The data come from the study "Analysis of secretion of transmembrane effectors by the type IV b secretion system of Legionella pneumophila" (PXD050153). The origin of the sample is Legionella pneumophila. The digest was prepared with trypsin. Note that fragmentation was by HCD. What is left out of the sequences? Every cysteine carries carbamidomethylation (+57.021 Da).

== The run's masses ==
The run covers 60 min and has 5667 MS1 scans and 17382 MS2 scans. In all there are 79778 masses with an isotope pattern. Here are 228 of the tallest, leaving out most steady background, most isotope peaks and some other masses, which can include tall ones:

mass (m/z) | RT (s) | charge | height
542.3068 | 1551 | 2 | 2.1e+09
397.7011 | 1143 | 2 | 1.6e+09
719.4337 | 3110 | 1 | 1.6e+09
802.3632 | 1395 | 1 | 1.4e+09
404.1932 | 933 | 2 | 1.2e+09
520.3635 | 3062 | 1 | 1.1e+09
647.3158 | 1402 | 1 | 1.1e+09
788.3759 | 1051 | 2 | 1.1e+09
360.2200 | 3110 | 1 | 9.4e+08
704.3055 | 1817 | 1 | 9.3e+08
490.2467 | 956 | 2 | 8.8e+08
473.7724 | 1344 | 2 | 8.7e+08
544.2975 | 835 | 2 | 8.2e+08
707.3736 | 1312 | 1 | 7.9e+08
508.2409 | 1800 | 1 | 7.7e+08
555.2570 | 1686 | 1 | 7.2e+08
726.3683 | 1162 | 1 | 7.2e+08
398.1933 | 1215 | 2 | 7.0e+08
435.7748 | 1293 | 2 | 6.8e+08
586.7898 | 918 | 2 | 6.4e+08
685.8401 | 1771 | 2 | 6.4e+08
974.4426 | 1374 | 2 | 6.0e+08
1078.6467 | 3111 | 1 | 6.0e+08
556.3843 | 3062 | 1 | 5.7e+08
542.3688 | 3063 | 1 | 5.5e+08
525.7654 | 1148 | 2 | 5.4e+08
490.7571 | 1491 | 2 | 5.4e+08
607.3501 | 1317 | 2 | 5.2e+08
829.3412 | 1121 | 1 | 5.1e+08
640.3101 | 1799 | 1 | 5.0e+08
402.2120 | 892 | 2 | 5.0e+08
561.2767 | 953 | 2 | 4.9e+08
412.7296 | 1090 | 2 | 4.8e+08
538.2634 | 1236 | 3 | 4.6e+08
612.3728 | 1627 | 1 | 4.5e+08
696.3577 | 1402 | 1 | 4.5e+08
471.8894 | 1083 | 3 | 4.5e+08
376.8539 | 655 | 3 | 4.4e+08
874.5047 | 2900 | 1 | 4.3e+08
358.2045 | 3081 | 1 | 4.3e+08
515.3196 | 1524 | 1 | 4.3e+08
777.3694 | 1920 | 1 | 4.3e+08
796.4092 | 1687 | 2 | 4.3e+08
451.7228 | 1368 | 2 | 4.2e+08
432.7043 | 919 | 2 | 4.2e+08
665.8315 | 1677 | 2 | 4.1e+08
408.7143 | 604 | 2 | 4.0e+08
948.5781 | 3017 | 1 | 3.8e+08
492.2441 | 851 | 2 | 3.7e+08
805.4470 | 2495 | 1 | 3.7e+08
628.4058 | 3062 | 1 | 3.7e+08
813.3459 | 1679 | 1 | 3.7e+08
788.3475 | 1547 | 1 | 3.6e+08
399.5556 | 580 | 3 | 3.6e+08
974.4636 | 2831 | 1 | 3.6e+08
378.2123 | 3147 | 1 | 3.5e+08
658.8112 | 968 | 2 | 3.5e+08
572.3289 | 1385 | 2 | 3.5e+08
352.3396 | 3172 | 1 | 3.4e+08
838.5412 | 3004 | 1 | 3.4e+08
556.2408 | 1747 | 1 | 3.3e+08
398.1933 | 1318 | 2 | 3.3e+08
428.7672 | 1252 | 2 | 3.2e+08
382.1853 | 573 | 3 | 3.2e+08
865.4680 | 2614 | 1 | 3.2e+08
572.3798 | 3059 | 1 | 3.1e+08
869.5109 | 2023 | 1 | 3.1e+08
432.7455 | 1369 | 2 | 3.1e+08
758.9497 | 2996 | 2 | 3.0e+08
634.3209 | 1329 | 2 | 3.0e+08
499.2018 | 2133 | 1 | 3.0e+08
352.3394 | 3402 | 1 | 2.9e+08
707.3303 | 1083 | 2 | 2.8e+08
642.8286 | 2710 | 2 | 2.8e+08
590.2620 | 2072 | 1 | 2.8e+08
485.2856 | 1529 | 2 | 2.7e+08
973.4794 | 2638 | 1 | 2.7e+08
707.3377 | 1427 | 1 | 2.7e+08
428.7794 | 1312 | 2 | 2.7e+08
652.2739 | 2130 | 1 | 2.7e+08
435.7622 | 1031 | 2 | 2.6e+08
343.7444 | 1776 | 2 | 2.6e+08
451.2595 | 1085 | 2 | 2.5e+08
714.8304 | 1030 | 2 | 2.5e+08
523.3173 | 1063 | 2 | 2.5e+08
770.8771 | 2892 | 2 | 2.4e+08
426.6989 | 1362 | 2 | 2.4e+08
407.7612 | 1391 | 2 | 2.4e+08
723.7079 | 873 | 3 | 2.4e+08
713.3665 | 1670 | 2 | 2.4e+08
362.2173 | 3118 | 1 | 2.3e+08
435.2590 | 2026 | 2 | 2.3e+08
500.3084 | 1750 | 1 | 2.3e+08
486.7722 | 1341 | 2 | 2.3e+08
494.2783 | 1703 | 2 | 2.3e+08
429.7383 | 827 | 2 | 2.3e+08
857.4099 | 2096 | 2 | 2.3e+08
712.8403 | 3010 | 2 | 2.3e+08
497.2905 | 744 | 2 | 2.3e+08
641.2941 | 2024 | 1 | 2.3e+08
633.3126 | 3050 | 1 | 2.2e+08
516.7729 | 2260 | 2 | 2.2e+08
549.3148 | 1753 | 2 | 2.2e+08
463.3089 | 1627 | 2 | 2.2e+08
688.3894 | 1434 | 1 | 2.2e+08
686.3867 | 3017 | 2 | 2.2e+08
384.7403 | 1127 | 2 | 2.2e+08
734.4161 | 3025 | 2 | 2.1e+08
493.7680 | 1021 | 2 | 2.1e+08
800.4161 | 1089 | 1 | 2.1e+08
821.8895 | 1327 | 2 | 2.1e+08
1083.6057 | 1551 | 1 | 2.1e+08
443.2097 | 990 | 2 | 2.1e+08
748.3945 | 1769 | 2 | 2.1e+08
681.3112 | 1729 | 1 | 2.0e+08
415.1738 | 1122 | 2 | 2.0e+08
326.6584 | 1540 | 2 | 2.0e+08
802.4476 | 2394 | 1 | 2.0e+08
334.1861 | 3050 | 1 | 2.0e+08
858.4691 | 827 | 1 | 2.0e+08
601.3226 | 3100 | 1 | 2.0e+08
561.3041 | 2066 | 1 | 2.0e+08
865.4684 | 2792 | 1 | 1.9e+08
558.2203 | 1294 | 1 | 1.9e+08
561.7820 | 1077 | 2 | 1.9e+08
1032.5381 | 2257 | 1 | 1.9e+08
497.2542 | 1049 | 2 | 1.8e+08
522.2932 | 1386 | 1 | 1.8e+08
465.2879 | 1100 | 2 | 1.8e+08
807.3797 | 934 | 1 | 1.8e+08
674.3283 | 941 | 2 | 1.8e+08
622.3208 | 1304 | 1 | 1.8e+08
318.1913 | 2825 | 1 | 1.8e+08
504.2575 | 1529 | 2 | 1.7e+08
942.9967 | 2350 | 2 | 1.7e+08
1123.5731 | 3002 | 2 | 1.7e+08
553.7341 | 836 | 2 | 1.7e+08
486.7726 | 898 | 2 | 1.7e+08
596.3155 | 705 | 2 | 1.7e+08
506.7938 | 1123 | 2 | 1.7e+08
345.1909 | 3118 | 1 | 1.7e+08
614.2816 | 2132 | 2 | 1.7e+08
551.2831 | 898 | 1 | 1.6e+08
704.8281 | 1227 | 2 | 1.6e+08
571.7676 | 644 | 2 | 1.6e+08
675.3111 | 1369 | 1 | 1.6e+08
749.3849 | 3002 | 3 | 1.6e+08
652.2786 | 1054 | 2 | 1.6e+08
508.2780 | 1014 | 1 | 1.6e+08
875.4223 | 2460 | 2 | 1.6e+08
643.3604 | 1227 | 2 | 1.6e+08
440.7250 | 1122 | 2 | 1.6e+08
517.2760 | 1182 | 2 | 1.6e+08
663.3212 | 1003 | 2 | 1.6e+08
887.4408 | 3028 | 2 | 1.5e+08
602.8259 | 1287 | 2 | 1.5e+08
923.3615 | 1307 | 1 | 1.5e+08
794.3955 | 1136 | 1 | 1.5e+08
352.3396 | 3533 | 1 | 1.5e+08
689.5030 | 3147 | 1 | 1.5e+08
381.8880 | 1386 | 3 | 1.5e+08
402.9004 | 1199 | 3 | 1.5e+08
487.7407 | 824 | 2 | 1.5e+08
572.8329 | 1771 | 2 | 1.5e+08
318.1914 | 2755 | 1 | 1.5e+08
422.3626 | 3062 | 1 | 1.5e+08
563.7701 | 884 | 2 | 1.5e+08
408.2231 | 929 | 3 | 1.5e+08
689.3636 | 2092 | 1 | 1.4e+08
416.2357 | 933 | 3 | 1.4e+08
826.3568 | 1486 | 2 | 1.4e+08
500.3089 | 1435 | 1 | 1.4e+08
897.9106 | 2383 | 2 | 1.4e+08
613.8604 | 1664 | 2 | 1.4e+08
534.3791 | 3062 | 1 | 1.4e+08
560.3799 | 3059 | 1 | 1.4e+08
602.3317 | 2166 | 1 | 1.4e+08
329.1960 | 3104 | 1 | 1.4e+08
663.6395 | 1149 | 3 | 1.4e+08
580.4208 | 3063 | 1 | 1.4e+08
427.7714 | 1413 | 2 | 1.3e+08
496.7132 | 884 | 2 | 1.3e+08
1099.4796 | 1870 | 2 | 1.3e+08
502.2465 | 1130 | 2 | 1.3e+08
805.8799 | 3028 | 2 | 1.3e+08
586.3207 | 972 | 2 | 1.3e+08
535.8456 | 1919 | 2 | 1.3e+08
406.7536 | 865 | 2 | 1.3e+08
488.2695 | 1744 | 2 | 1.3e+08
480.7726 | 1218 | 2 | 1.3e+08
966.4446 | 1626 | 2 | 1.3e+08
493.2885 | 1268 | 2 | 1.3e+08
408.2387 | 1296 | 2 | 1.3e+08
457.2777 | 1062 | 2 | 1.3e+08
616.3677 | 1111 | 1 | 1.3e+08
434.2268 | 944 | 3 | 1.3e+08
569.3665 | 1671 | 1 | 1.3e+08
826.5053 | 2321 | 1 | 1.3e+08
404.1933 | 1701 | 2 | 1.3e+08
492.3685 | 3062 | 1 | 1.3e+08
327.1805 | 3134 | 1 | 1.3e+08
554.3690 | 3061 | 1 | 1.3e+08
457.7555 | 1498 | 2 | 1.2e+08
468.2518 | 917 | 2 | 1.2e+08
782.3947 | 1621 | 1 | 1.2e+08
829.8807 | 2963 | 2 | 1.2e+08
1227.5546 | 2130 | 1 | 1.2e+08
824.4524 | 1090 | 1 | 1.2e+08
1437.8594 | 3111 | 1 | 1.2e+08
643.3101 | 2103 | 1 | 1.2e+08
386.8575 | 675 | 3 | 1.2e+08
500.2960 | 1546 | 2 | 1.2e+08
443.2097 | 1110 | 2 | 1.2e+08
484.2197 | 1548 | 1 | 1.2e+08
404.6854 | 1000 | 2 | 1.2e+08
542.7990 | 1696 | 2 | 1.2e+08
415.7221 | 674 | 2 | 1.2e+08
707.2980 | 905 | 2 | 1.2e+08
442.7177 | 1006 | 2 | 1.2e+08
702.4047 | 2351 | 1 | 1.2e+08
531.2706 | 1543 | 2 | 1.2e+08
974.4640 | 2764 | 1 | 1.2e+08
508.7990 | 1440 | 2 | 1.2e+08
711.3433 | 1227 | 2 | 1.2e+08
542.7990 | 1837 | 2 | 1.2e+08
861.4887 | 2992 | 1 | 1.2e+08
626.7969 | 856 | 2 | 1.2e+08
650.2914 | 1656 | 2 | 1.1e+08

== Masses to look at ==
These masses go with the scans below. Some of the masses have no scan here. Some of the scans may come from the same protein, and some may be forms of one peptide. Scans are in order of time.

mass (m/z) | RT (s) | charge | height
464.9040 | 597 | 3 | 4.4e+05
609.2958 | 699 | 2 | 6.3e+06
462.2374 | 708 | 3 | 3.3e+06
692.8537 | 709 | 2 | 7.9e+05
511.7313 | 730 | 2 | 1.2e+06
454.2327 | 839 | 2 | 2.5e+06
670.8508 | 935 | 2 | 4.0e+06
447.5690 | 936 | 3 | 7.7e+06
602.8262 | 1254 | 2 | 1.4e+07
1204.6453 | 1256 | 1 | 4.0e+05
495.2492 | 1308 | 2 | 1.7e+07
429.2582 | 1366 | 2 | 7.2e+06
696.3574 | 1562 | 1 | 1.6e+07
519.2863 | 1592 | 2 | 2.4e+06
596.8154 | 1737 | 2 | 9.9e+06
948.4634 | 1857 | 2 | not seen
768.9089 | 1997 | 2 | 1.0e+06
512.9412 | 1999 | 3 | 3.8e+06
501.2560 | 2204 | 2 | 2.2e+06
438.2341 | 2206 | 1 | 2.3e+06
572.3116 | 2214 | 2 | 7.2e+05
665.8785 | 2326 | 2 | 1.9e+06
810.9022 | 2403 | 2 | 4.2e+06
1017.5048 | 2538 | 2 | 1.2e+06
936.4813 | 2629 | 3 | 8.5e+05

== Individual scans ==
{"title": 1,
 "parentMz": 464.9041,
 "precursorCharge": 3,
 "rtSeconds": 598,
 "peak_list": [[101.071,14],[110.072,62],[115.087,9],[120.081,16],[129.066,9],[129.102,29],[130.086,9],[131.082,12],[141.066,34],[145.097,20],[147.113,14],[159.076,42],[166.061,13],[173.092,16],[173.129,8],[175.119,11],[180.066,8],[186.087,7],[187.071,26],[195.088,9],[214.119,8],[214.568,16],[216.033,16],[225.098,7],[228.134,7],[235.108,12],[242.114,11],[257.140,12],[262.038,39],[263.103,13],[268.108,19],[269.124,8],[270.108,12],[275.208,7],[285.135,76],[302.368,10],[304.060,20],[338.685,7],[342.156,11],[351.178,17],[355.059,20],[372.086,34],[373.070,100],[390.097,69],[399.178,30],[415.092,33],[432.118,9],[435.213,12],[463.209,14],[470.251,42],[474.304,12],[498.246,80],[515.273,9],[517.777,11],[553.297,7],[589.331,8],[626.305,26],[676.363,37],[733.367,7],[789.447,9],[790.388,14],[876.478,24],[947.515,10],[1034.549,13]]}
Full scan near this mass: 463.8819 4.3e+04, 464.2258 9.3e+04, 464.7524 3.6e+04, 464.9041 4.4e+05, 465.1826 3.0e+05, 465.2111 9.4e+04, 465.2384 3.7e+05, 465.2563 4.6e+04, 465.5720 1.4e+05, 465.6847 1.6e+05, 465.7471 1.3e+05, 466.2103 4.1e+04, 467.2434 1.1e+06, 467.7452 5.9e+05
Marked peaks: y1 = 147.11 | y2 = 275.21 | y4 = 474.30 | y5 = 589.33 | y6 = 676.36 | y6++ = 338.69 | y7 = 789.45 | y8 = 876.48 | y9 = 947.52 | y10 = 1034.55 | y10++ = 517.78 | y11++ = 553.30 | b2 = 187.07 | y1-H2O = 129.10 | y1-NH3 = 130.09 | b3-H2O = 270.11 | a2 = 159.08 | immonium Q = 101.07
Sequence: ADTASASLSDAQKK [very high]

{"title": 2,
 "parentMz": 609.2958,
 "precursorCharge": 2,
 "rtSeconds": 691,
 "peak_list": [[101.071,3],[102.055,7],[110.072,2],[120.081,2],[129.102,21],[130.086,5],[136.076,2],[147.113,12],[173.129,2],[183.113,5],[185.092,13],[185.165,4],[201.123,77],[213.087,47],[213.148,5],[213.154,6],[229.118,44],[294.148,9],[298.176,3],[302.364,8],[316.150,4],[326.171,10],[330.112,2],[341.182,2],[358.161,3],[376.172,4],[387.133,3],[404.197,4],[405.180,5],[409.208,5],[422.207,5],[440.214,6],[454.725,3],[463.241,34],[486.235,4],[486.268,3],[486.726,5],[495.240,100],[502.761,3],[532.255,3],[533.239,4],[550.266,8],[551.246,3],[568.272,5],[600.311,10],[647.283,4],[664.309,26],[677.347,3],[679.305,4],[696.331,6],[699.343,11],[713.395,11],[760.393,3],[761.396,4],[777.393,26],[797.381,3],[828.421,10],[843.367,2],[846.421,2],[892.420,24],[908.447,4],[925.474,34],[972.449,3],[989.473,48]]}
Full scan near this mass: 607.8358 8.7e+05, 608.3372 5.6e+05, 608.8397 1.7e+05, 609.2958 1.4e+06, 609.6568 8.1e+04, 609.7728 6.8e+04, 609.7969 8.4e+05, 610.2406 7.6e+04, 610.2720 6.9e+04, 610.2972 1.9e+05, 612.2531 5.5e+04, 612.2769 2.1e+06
Marked peaks: y1 = 147.11 | y2 = 294.15 | y3 = 422.21 | y4 = 550.27 | y5 = 664.31 | y6 = 777.39 | y7 = 892.42 | y8 = 989.47 | y8++ = 495.24 | b2 = 229.12 | b3 = 326.17 | y1-H2O = 129.10 | y1-NH3 = 130.09 | y3-H2O = 404.20 | y3-NH3 = 405.18 | y4-CH4SO = 486.27 | y4-H2O = 532.26 | y4-NH3 = 533.24 | y5-CH4SO = 600.31 | y5-NH3 = 647.28 | y6-CH4SO = 713.40 | y7-CH4SO = 828.42 | y8-CH4SO = 925.47 | y8-NH3 = 972.45 | y8-CH4SO++ = 463.24 | y8-H2O++ = 486.24 | y8-NH3++ = 486.73 | y9-NH3++ = 551.25 | a2 = 201.12 | a3 = 298.18 | internal PD-CO = 185.09 | internal PD = 213.09 | internal PDIN = 440.21 | internal PDINQ = 568.27 | internal PDINQQ = 696.33 | immonium Q = 101.07 | immonium E = 102.06
Sequence: VEPDINQQM(ox)K [very high]

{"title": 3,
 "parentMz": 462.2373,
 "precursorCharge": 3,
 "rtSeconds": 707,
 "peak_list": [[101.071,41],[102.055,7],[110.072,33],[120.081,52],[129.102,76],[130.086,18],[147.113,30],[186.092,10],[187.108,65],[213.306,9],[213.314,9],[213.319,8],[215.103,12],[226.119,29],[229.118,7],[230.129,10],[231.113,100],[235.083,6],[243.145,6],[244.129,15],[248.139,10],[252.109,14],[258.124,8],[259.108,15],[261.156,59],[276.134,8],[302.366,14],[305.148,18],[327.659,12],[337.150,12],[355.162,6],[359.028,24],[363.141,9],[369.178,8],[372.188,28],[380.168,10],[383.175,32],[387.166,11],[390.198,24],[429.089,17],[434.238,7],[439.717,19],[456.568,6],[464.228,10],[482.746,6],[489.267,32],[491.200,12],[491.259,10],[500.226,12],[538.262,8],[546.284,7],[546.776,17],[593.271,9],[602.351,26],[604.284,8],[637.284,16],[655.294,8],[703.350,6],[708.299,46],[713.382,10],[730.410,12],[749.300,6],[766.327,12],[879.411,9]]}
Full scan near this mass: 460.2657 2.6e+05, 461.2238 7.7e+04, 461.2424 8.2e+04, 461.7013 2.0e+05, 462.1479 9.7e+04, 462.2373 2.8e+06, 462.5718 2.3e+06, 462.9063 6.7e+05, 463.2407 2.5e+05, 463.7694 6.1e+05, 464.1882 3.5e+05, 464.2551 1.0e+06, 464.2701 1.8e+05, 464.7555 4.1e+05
Marked peaks: y1 = 147.11 | y2 = 261.16 | y3 = 390.20 | y4 = 489.27 | y5 = 602.35 | y6 = 730.41 | y7++ = 434.24 | y8++ = 491.26 | b2 = 276.13 | b5 = 655.29 | y1-H2O = 129.10 | y1-NH3 = 130.09 | y2-H2O = 243.15 | y2-NH3 = 244.13 | y3-H2O = 372.19 | y6-NH3 = 713.38 | y8-NH3++ = 482.75 | y9-H2O++ = 546.28 | y9-NH3++ = 546.78 | b2-H2O = 258.12 | b2-NH3 = 259.11 | b3-NH3 = 387.17 | b4-H2O = 500.23 | b5-H2O = 637.28 | b6-NH3 = 766.33 | b6-H2O++ = 383.18 | b7-NH3 = 879.41 | b7-H2O++ = 439.72 | a1 = 101.07 | a2 = 248.14 | internal VE = 229.12 | internal NH = 252.11 | internal QNH = 380.17 | immonium E = 102.06 | immonium H = 110.07 | immonium F = 120.08
Sequence: QFQNHQLVENK [very high]

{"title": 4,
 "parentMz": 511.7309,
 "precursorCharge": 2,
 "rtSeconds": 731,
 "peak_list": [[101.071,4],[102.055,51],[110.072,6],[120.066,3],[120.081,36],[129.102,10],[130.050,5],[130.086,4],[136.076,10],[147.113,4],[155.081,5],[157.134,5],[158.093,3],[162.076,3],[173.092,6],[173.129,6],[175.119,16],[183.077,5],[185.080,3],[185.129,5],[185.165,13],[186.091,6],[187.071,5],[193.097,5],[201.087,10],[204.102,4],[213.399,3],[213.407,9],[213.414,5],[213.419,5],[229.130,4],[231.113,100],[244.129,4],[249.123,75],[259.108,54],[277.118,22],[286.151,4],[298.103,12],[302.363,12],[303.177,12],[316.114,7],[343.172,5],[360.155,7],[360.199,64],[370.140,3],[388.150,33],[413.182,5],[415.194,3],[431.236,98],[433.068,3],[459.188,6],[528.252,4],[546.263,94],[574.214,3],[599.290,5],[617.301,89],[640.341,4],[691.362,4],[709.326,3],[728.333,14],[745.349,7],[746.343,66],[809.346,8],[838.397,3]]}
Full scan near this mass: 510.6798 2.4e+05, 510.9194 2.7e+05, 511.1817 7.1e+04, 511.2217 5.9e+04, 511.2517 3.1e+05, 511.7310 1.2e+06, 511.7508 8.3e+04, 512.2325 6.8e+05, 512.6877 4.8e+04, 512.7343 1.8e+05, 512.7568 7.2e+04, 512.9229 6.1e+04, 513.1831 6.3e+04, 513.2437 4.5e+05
Marked peaks: y1 = 175.12 | y3 = 303.18 | y4 = 360.20 | y5 = 431.24 | y6 = 546.26 | y7 = 617.30 | y8 = 746.34 | b2 = 277.12 | y1-NH3 = 158.09 | y2-NH3 = 229.13 | y3-NH3 = 286.15 | y4-NH3 = 343.17 | y6-H2O = 528.25 | y7-H2O = 599.29 | y8-H2O = 728.33 | b2-H2O = 259.11 | b3-H2O = 388.15 | b4-H2O = 459.19 | b5-H2O = 574.21 | a1 = 102.06 | a2 = 249.12 | internal EA-CO = 173.09 | internal EA-H2O = 183.08 | internal AD = 187.07 | internal EA = 201.09 | internal EAD-H2O = 298.10 | internal EAD = 316.11 | immonium F = 120.08
Sequence: EFEADAGGAR [very high]

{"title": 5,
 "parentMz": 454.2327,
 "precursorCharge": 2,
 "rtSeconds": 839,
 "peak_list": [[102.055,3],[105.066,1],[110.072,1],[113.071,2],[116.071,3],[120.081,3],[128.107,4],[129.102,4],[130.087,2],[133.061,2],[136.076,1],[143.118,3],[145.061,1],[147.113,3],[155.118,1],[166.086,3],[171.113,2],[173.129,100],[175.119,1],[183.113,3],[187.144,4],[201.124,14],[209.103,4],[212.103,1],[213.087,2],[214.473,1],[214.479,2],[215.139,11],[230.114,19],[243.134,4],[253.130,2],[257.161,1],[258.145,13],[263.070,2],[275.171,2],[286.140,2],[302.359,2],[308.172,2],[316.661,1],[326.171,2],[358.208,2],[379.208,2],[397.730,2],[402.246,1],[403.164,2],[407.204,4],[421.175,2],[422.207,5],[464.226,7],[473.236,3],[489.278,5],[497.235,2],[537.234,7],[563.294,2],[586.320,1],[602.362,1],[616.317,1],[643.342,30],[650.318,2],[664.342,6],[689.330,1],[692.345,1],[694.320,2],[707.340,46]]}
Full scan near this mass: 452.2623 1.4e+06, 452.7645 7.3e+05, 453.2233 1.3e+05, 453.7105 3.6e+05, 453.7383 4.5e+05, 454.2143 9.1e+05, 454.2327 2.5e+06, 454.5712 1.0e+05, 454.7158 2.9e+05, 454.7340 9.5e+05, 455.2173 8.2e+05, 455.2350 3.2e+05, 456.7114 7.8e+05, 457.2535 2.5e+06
Marked peaks: y1 = 147.11 | y2 = 275.17 | y3 = 422.21 | y4 = 537.23 | y5 = 650.32 | y6 = 707.34 | b2 = 201.12 | b3 = 258.15 | y1-H2O = 129.10 | y1-NH3 = 130.09 | y2-H2O = 257.16 | y3-CH4SO = 358.21 | y4-CH4SO = 473.24 | y5-CH4SO = 586.32 | y6-CH4SO = 643.34 | y6-H2O = 689.33 | b2-H2O = 183.11 | a2 = 173.13 | internal IG-CO = 143.12 | internal IG = 171.11 | internal DM(ox) = 263.07 | internal GLD = 286.14
Sequence: SIGLDM(ox)QK [very high]

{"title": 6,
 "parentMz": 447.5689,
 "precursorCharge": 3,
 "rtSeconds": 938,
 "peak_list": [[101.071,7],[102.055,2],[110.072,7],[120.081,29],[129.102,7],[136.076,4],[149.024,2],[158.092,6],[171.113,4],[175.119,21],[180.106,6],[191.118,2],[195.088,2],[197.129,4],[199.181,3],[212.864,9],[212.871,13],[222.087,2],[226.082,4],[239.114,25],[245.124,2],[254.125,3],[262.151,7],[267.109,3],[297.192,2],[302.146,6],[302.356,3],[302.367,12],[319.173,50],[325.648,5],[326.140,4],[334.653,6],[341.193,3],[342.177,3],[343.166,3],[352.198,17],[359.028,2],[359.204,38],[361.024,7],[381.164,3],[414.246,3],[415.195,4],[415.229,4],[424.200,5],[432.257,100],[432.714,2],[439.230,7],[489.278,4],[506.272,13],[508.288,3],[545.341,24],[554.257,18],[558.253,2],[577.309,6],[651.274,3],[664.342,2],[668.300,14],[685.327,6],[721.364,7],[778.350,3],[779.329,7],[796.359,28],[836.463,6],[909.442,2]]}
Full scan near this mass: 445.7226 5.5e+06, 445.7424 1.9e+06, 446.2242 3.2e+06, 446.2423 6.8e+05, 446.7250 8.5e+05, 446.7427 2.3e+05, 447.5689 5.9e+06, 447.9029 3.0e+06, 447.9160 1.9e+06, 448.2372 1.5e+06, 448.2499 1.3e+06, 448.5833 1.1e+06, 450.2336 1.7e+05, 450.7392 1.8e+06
Marked peaks: y1 = 175.12 | y2 = 262.15 | y3 = 319.17 | y4 = 432.26 | y5 = 545.34 | b2 = 239.11 | b3 = 352.20 | b4 = 439.23 | b5 = 554.26 | b6 = 668.30 | b6++ = 334.65 | b7 = 796.36 | b8 = 909.44 | y1-NH3 = 158.09 | y2-NH3 = 245.12 | y3-NH3 = 302.15 | y4-H2O = 414.25 | y4-NH3 = 415.23 | b6-NH3 = 651.27 | b6-H2O++ = 325.65 | b6-NH3++ = 326.14 | b7-H2O = 778.35 | b7-NH3 = 779.33 | internal IG = 171.11 | immonium Q = 101.07 | immonium H = 110.07
Sequence: THISDNQIIGSR [very high]

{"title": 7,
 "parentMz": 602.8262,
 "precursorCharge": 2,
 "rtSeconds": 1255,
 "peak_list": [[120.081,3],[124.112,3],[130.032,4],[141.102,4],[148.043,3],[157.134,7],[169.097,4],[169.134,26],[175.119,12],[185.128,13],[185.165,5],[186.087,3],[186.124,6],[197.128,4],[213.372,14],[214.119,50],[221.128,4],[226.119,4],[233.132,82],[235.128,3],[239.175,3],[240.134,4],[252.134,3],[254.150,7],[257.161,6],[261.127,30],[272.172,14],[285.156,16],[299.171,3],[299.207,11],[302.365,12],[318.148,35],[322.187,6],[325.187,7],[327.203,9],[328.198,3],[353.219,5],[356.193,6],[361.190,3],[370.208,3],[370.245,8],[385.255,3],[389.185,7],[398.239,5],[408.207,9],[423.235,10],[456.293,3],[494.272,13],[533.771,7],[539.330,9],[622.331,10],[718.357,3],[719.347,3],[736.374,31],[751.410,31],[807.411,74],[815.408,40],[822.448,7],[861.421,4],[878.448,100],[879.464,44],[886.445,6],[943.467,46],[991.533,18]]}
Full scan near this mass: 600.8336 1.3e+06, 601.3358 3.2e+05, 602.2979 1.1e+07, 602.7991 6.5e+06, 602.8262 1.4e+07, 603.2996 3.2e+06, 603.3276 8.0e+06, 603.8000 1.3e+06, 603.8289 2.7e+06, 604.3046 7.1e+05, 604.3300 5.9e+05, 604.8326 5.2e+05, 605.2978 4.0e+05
Marked peaks: y1 = 175.12 | y2 = 322.19 | y3 = 423.24 | y4 = 494.27 | y5 = 622.33 | y6 = 736.37 | y7 = 807.41 | y8 = 878.45 | y9 = 991.53 | b3 = 214.12 | b4 = 327.20 | b5 = 398.24 | y6-H2O = 718.36 | y6-NH3 = 719.35 | y8-NH3 = 861.42 | a3 = 186.12 | a4 = 299.21 | a5 = 370.25 | internal IAAN = 370.21 | immonium F = 120.08
Sequence: GGVIAANQATFR [very high]

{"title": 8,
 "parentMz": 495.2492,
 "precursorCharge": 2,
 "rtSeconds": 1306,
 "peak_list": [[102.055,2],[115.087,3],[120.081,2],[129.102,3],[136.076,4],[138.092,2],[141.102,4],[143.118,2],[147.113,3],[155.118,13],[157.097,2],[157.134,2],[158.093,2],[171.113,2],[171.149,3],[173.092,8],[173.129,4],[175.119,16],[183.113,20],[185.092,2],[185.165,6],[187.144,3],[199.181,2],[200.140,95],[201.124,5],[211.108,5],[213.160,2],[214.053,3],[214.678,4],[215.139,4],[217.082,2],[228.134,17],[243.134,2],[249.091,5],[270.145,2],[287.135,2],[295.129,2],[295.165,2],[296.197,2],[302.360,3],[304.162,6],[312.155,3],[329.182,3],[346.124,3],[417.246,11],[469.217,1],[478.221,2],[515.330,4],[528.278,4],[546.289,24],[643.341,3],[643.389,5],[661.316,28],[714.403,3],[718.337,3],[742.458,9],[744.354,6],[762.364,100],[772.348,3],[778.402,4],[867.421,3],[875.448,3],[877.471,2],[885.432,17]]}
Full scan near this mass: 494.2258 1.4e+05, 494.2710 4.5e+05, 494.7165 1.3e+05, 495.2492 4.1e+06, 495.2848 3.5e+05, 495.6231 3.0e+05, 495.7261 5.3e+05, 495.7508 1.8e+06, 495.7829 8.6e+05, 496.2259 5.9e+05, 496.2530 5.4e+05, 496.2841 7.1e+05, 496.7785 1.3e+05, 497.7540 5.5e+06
Marked peaks: y1 = 175.12 | y2 = 304.16 | y3 = 417.25 | y4 = 546.29 | y5 = 661.32 | y6 = 762.36 | y7 = 875.45 | b2 = 228.13 | b3 = 329.18 | y1-NH3 = 158.09 | y2-NH3 = 287.14 | y4-H2O = 528.28 | y6-H2O = 744.35 | b2-NH3 = 211.11 | b3-NH3 = 312.16 | a2 = 200.14 | internal LT-CO = 187.14 | internal LT = 215.14 | internal TD = 217.08 | internal EL = 243.13 | internal TDE = 346.12 | immonium E = 102.06
Sequence: NLTDELER [very high]

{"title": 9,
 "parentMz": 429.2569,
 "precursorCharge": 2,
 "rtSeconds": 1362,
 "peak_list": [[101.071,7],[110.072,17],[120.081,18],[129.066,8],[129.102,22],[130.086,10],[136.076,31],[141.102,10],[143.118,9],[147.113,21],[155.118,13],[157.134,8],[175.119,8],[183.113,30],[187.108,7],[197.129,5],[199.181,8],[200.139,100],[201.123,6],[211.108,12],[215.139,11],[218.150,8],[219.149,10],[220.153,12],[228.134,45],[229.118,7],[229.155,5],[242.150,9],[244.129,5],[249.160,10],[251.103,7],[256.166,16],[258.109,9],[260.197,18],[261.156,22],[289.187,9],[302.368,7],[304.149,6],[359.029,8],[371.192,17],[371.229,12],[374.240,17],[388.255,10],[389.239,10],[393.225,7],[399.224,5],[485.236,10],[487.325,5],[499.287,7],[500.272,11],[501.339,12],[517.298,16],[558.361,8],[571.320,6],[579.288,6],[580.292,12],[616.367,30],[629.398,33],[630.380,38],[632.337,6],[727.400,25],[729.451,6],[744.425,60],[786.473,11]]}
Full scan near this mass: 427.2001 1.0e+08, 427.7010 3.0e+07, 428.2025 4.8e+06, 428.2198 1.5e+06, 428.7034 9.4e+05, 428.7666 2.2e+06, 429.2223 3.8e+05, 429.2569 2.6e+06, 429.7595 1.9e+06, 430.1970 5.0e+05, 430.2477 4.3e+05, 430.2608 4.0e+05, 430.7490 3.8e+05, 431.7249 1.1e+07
Marked peaks: y1 = 147.11 | y2 = 218.15 | y3 = 289.19 | y4 = 388.26 | y5 = 501.34 | y6 = 616.37 | y7 = 729.45 | y8 = 786.47 | b2 = 129.07 | b3 = 242.15 | y1-H2O = 129.10 | y1-NH3 = 130.09 | y2-H2O = 200.14 | y2-NH3 = 201.12 | y4-NH3 = 371.23 | a2 = 101.07
Sequence: AGLDIVAAK [very high]

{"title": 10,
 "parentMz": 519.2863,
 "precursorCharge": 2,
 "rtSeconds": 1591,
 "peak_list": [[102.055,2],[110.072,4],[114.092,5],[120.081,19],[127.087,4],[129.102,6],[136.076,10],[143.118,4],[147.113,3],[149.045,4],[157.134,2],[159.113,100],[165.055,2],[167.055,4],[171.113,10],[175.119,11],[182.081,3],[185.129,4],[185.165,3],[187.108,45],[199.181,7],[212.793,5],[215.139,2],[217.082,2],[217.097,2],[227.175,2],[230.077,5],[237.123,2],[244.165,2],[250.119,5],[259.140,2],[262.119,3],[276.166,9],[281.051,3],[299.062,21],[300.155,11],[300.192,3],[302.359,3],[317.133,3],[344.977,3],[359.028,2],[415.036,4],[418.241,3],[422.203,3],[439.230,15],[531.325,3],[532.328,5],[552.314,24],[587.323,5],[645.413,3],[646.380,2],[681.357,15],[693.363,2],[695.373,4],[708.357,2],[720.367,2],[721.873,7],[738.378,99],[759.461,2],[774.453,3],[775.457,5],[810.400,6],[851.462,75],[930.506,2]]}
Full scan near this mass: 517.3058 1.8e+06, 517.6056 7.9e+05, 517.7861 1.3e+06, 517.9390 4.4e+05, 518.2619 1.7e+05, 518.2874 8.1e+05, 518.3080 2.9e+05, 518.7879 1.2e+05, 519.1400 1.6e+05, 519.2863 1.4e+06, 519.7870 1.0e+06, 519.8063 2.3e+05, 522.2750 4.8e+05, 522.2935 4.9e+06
Marked peaks: y1 = 175.12 | y2 = 276.17 | y3 = 439.23 | y4 = 552.31 | y5 = 681.36 | y6 = 738.38 | y7 = 851.46 | b2 = 187.11 | b3 = 300.19 | y2-NH3 = 259.14 | y3-NH3 = 422.20 | y6-H2O = 720.37 | a2 = 159.11 | internal IG-CO = 143.12 | internal IG = 171.11 | internal IGE = 300.16 | immonium E = 102.06 | immonium Y = 136.08
Sequence: SVIGEIYTR [very high]

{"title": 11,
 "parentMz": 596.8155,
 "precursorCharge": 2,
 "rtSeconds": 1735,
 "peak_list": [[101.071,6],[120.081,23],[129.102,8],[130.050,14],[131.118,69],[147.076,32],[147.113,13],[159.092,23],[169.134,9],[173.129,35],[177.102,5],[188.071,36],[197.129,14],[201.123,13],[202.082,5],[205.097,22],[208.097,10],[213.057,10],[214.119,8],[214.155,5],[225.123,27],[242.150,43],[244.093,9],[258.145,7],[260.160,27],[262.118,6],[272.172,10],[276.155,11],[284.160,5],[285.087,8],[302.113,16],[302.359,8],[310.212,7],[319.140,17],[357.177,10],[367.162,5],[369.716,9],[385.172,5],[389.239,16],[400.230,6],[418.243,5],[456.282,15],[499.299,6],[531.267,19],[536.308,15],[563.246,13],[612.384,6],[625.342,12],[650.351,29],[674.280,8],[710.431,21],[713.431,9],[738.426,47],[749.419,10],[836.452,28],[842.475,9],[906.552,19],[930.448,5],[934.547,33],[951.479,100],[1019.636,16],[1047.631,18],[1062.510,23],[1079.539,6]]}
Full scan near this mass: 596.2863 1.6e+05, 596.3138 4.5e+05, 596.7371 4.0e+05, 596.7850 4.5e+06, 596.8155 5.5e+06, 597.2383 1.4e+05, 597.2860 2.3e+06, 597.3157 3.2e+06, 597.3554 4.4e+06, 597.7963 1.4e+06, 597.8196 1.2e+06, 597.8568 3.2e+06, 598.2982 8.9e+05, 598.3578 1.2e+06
Marked peaks: y1 = 147.11 | y2 = 276.16 | y3 = 389.24 | y4 = 536.31 | y5 = 650.35 | y6 = 749.42 | y7 = 836.45 | y8 = 951.48 | y9 = 1079.54 | b2 = 242.15 | b3 = 357.18 | y1-H2O = 129.10 | y2-H2O = 258.15 | y9-NH3 = 1062.51 | y9-H2O++ = 531.27 | b2-NH3 = 225.12 | a2 = 214.16 | immonium Q = 101.07 | immonium F = 120.08
Sequence: LQDSVNFLEK [very high]

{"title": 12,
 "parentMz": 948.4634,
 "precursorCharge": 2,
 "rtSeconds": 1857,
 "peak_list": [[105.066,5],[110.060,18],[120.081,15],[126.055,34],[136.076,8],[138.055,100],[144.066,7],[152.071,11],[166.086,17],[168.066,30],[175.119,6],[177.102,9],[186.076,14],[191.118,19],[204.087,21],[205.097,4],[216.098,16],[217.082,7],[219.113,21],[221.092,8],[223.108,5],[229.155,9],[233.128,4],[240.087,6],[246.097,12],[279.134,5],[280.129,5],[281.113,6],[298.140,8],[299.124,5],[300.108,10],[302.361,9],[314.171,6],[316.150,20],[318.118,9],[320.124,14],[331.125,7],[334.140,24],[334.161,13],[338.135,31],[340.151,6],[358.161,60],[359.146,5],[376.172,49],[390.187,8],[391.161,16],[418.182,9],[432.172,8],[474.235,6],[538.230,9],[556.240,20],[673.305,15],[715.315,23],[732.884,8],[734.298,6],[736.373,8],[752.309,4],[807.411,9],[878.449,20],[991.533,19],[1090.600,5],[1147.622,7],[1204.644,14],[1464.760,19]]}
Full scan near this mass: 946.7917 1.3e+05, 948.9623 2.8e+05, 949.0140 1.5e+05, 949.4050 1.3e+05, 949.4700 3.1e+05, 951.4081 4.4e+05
Against scan 7, the neutral mass is about 691.27 Da heavier. Shared peaks include that scan's y1, y6, y7, y8 and y9.
Marked peaks: y1 = 175.12 | y6 = 736.37 | y7 = 807.41 | y8 = 878.45 | y9 = 991.53 | y10 = 1090.60 | y11 = 1147.62 | y12 = 1204.64 | y14 = 1464.76 | y14++ = 732.88 | b2 = 216.10 | b3 = 331.13 | b4 = 432.17 | immonium F = 120.08 | immonium Y = 136.08
Sequence: SQDTPYGGVIAANQATFR [very high]

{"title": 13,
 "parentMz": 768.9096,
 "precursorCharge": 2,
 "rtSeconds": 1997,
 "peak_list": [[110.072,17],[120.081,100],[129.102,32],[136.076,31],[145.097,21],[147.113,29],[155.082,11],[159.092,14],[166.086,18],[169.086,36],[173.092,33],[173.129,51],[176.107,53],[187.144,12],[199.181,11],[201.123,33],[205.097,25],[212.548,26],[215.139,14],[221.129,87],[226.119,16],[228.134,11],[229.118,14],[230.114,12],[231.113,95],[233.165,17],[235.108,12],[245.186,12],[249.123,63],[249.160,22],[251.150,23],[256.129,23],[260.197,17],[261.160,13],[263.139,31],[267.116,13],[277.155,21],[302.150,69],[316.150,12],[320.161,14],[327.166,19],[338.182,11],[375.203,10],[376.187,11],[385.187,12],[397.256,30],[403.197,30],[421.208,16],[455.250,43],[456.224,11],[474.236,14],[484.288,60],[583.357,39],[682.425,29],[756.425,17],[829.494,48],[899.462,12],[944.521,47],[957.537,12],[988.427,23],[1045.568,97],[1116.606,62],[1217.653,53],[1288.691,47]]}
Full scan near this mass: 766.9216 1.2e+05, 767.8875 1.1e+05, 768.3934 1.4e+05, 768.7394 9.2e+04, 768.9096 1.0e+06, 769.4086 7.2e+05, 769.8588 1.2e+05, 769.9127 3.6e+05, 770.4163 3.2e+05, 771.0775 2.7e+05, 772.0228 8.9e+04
Marked peaks: y1 = 147.11 | y2 = 260.20 | y3 = 397.26 | y4 = 484.29 | y5 = 583.36 | y6 = 682.43 | y7 = 829.49 | y8 = 944.52 | y9 = 1045.57 | y10 = 1116.61 | y11 = 1217.65 | y12 = 1288.69 | b2 = 249.12 | b3 = 320.16 | b4 = 421.21 | y1-H2O = 129.10 | b2-H2O = 231.11 | b3-H2O = 302.15 | b4-H2O = 403.20 | b5-H2O = 474.24 | a2 = 221.13 | internal TA-CO = 145.10 | internal TA-H2O = 155.08 | internal TA = 173.09 | internal HI = 251.15 | internal SHI = 338.18 | immonium H = 110.07 | immonium F = 120.08
Sequence: FTATATDFVVSHIK [very high]

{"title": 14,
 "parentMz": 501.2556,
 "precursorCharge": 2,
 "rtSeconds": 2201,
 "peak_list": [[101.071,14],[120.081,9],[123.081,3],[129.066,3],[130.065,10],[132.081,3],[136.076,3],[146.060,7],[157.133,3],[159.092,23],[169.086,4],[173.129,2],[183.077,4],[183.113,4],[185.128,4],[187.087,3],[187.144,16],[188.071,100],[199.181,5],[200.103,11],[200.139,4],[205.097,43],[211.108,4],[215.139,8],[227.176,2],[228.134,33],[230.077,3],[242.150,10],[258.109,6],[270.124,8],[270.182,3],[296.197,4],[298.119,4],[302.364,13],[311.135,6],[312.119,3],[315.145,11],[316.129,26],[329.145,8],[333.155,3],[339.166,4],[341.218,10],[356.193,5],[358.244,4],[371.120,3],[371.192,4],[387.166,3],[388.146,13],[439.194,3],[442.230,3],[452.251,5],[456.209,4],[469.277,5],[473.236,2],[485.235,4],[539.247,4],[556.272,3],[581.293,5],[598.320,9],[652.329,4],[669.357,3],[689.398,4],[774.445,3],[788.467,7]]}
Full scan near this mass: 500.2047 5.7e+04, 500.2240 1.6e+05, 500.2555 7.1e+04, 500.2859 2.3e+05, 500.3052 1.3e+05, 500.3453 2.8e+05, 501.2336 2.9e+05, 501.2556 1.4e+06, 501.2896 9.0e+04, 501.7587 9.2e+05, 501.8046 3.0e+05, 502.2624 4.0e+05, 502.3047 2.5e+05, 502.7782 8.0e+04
Marked peaks: y1 = 205.10 | y2 = 333.16 | b2 = 228.13 | b3 = 341.22 | b4 = 469.28 | b5 = 598.32 | b6 = 669.36 | y1-H2O = 187.09 | y2-H2O = 315.15 | y2-NH3 = 316.13 | y3-NH3 = 387.17 | b2-NH3 = 211.11 | b4-NH3 = 452.25 | b5-NH3 = 581.29 | b6-NH3 = 652.33 | a2 = 200.14 | internal QEA-H2O = 311.14 | internal QEA = 329.15 | internal NLQ = 356.19 | internal LQE = 371.19 | internal LQEA = 442.23 | internal NLQE = 485.24 | immonium Q = 101.07 | immonium W = 159.09
Sequence: LNLQEAQW [very high]

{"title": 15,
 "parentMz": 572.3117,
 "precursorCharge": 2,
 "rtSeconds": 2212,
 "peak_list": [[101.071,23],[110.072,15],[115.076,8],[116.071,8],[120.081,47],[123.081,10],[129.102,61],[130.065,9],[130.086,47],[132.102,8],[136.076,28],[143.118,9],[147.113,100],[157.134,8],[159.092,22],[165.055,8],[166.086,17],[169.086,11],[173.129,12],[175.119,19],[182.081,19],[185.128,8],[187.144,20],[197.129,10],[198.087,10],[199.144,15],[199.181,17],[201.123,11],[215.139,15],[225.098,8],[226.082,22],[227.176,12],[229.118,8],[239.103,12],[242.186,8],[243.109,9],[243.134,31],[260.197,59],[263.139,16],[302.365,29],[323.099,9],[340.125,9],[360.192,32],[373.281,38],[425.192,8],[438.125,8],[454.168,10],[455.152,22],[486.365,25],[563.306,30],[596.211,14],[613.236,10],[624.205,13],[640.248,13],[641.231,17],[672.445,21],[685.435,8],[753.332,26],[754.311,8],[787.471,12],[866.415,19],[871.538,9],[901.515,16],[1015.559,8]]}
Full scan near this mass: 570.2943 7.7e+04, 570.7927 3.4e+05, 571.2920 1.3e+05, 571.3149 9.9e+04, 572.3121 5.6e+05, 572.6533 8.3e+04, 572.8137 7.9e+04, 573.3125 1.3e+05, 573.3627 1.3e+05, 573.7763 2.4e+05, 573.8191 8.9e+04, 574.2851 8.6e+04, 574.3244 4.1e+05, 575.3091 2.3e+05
Marked peaks: y1 = 147.11 | y2 = 260.20 | y3 = 373.28 | y4 = 486.37 | y5 = 672.45 | y6 = 787.47 | y7 = 901.52 | y8 = 1015.56 | b2 = 243.11 | y1-H2O = 129.10 | y1-NH3 = 130.09 | y2-H2O = 242.19 | b2-H2O = 225.10 | b2-NH3 = 226.08 | b3-NH3 = 340.13 | b4-H2O = 454.17 | b4-NH3 = 455.15 | b5-H2O = 640.25 | b5-NH3 = 641.23 | b6-H2O = 753.33 | b6-NH3 = 754.31 | b7-H2O = 866.42 | a1 = 101.07 | prec-H2O++ = 563.31 | internal LL-CO = 199.18 | internal LL = 227.18 | immonium W = 159.09
Sequence: QNNDWLLLK [very high]

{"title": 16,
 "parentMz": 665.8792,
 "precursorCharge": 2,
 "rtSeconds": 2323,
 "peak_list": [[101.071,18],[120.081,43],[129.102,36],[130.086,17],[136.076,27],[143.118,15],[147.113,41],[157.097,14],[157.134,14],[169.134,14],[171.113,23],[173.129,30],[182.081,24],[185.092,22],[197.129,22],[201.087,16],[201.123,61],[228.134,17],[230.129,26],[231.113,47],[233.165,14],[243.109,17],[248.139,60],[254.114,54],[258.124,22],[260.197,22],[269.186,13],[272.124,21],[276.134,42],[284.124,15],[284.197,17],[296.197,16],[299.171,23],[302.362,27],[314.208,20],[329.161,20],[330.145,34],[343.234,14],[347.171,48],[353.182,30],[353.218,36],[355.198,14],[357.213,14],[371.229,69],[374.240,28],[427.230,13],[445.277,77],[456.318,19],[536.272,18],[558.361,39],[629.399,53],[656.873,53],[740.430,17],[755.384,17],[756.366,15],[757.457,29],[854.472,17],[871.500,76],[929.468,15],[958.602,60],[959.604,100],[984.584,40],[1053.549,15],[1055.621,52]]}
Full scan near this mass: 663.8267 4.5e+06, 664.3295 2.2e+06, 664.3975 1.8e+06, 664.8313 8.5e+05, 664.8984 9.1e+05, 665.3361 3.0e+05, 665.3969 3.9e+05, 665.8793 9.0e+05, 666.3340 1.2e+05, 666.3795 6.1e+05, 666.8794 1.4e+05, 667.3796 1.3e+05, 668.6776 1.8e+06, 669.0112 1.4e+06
Marked peaks: y1 = 147.11 | y2 = 260.20 | y3 = 374.24 | y4 = 445.28 | y5 = 558.36 | y6 = 629.40 | y7 = 757.46 | y8 = 871.50 | y9 = 984.58 | y10 = 1055.62 | b2 = 276.13 | b3 = 347.17 | y1-H2O = 129.10 | y1-NH3 = 130.09 | y3-NH3 = 357.21 | y7-NH3 = 740.43 | y8-NH3 = 854.47 | b2-H2O = 258.12 | b3-H2O = 329.16 | b3-NH3 = 330.15 | b7-H2O = 755.38 | b7-NH3 = 756.37 | b10-H2O = 1053.55 | a1 = 101.07 | a2 = 248.14 | prec-H2O++ = 656.87 | internal LN = 228.13 | internal NQ = 243.11 | internal ALN = 299.17 | internal ALNQ = 427.23 | immonium F = 120.08
Sequence: QFALNQAIANLK [very high]

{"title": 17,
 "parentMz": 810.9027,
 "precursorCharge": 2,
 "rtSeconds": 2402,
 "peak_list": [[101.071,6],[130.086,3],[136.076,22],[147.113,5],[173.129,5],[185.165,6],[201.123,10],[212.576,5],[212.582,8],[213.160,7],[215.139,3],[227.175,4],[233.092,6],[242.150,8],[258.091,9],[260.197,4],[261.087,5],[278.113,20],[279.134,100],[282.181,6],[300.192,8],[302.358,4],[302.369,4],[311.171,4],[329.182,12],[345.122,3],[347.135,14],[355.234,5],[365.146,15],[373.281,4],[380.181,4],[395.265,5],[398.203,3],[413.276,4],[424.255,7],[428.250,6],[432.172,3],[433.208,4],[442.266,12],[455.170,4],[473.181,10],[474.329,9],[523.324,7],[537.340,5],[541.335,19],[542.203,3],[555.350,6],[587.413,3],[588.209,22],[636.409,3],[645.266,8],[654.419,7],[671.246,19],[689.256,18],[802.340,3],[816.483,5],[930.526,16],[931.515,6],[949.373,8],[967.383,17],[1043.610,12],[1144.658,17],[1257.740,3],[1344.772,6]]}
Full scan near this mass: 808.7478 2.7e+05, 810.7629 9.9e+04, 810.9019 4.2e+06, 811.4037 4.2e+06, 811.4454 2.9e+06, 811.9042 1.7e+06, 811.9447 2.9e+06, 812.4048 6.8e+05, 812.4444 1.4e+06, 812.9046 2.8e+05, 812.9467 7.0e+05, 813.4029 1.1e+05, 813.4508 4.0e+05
Marked peaks: y2 = 279.13 | y3 = 380.18 | y8 = 967.38 | b2 = 213.16 | b3 = 300.19 | b4 = 413.28 | b5 = 541.34 | b6 = 654.42 | y8-H2O = 949.37 | b3-H2O = 282.18 | b4-H2O = 395.27 | b5-H2O = 523.32 | b6-H2O = 636.41 | a2 = 185.17 | internal SLQ-H2O = 311.17 | internal SLQ = 329.18 | internal PCS = 345.12 | internal LQI = 355.23 | internal VSLQ = 428.25 | internal SQDT = 432.17 | internal SLQI = 442.27 | internal PCSQ = 473.18 | internal PCSQD = 588.21 | internal PCSQDT = 689.26 | immonium Q = 101.07 | immonium Y = 136.08
Sequence: IVSLQIPCSQDTPY [very high]

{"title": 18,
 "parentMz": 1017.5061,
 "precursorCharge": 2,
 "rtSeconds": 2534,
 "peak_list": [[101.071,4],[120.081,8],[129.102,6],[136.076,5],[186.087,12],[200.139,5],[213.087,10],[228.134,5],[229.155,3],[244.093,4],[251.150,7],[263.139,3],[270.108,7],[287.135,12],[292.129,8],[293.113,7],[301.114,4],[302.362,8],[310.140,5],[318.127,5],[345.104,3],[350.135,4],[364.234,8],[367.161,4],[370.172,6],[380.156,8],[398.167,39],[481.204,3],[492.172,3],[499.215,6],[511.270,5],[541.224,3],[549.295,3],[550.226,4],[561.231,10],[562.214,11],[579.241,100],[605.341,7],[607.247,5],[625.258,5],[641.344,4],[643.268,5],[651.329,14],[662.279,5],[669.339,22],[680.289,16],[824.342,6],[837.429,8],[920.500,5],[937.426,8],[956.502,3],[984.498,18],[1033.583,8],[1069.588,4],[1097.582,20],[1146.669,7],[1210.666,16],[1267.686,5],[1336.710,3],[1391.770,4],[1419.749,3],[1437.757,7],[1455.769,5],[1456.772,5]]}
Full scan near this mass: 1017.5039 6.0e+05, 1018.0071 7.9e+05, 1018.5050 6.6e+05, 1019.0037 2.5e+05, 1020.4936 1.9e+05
Marked peaks: y2 = 310.14 | y3 = 367.16 | y5 = 579.24 | y6 = 680.29 | y8 = 824.34 | y9 = 937.43 | b2 = 251.15 | b3 = 364.23 | b4 = 511.27 | b6 = 669.34 | b8 = 837.43 | b9 = 984.50 | b10 = 1097.58 | b10++ = 549.30 | b11 = 1210.67 | b12 = 1267.69 | b14 = 1455.77 | y2-H2O = 292.13 | y2-NH3 = 293.11 | y3-NH3 = 350.14 | y5-H2O = 561.23 | y5-NH3 = 562.21 | y6-H2O = 662.28 | b6-CH4SO = 605.34 | b6-H2O = 651.33 | b9-CH4SO = 920.50 | b10-CH4SO = 1033.58 | b11-CH4SO = 1146.67 | b13-H2O = 1336.71 | b14-CH4SO = 1391.77 | b14-H2O = 1437.76 | a6 = 641.34 | a9 = 956.50 | a10 = 1069.59 | internal GQ = 186.09 | internal PD = 213.09 | internal PDG = 270.11 | internal DGQ = 301.11 | internal PDGQ = 398.17 | immonium Q = 101.07 | immonium F = 120.08 | immonium Y = 136.08 | b14 isotope = 1456.77
Sequence: LHLM(ox)GTPAFIIGSTPDGQY [very high]

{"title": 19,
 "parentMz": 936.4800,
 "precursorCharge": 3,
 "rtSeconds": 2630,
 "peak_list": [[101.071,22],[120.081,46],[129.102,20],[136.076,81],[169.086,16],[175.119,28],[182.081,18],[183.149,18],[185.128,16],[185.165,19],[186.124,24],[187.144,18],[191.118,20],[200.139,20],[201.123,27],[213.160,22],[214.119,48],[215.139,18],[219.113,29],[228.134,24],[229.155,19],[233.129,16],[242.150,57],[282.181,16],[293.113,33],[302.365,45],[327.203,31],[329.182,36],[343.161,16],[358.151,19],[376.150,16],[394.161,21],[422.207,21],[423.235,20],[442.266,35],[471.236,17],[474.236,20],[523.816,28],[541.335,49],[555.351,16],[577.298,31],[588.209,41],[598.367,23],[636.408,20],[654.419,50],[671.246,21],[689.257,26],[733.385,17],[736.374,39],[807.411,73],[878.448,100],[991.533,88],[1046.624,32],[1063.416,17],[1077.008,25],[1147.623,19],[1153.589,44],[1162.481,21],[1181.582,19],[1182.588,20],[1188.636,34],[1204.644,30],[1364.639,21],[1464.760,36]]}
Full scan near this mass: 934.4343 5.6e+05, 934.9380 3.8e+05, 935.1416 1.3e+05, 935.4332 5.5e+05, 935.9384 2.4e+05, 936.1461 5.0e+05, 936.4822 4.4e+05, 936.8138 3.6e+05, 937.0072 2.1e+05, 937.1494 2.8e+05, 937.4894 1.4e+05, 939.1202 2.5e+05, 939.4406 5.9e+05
Marked peaks: y1 = 175.12 | y3 = 423.24 | y6 = 736.37 | y7 = 807.41 | y8 = 878.45 | y9 = 991.53 | y11 = 1147.62 | y12 = 1204.64 | y14 = 1464.76 | y20++ = 1077.01 | b2 = 213.16 | b5 = 541.34 | b6 = 654.42 | b3-H2O = 282.18 | b6-H2O = 636.41 | a2 = 185.17 | internal GGV = 214.12 | internal GGVI = 327.20 | internal SLQ = 329.18 | internal SLQI = 442.27 | internal PYGGV = 474.24 | internal PCSQD = 588.21 | internal PCSQDT = 689.26 | immonium Q = 101.07 | immonium F = 120.08 | immonium Y = 136.08
Sequence: IVSLQIPCSQDTPYGGVIAANQATFR selected as M+1 [high]

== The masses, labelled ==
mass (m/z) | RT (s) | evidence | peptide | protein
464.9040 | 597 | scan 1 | ADTASASLSDAQKK | 27 kDa outer membrane protein (A0A128ZWM7)
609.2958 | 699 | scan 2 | VEPDINQQM(ox)K | Uroporphyrinogen-III C-methyltransferase (A0AAN5PH27)
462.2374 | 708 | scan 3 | QFQNHQLVENK | Uroporphyrinogen-III C-methyltransferase (A0AAN5PH27)
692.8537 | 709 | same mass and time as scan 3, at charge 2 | QFQNHQLVENK | Uroporphyrinogen-III C-methyltransferase (A0AAN5PH27)
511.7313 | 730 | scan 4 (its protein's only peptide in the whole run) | EFEADAGGAR | htpX (rests on one peptide)
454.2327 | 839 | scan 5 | SIGLDM(ox)QK | 27 kDa outer membrane protein (A0A128ZWM7)
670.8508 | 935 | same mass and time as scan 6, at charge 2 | THISDNQIIGSR | Uncharacterized protein in pal 5'region (P26880)
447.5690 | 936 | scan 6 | THISDNQIIGSR | Uncharacterized protein in pal 5'region (P26880)
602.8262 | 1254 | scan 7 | GGVIAANQATFR | Uncharacterized protein in pal 5'region (P26880)
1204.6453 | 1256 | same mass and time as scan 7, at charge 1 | GGVIAANQATFR | Uncharacterized protein in pal 5'region (P26880)
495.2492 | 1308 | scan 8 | NLTDELER | Uroporphyrinogen-III C-methyltransferase (A0AAN5PH27)
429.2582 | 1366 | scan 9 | AGLDIVAAK | ndk
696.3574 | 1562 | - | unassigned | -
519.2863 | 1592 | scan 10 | SVIGEIYTR | ndk
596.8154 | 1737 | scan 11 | LQDSVNFLEK | Uroporphyrinogen-III C-methyltransferase (A0AAN5PH27)
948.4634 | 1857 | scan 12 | SQDTPYGGVIAANQATFR | Uncharacterized protein in pal 5'region (P26880)
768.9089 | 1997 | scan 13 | FTATATDFVVSHIK | Uncharacterized protein in pal 5'region (P26880)
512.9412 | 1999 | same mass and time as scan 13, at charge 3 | FTATATDFVVSHIK | Uncharacterized protein in pal 5'region (P26880)
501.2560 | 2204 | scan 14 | LNLQEAQW | Uroporphyrinogen-III C-methyltransferase (A0AAN5PH27)
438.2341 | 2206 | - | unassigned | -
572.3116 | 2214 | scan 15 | QNNDWLLLK | Uroporphyrinogen-III C-methyltransferase (A0AAN5PH27)
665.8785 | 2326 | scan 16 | QFALNQAIANLK | Uroporphyrinogen-III C-methyltransferase (A0AAN5PH27)
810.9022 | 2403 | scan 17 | IVSLQIPCSQDTPY | Uncharacterized protein in pal 5'region (P26880)
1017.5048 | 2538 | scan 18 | LHLM(ox)GTPAFIIGSTPDGQY | 27 kDa outer membrane protein (A0A128ZWM7)
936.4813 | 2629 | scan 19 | IVSLQIPCSQDTPYGGVIAANQATFR selected as M+1 | Uncharacterized protein in pal 5'region (P26880)

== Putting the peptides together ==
- Scans 1, 5 and 18: 3 peptides of 27 kDa outer membrane protein (dsbA_2, A0A128ZWM7). These scans cover residues 24-37, 184-191 and 215-233 of its 261 residues.
- Scans 2, 3, 8, 11, 14, 15 and 16: 7 peptides of Uroporphyrinogen-III C-methyltransferase (JBJ86_01185, A0AAN5PH27). These scans cover residues 20-29, 65-83, 130-138, 247-256, 285-292 and 303-314 of its 374 residues.
- Scans 6, 7, 12, 13, 17 and 19: 6 peptides of Uncharacterized protein in pal 5'region (P26880). These scans cover residues 50-101 of its 103 residues.
- Scans 9 and 10: 2 peptides of Nucleoside diphosphate kinase (ndk, Q5ZV92). These scans cover residues 18-26 and 30-38 of its 141 residues.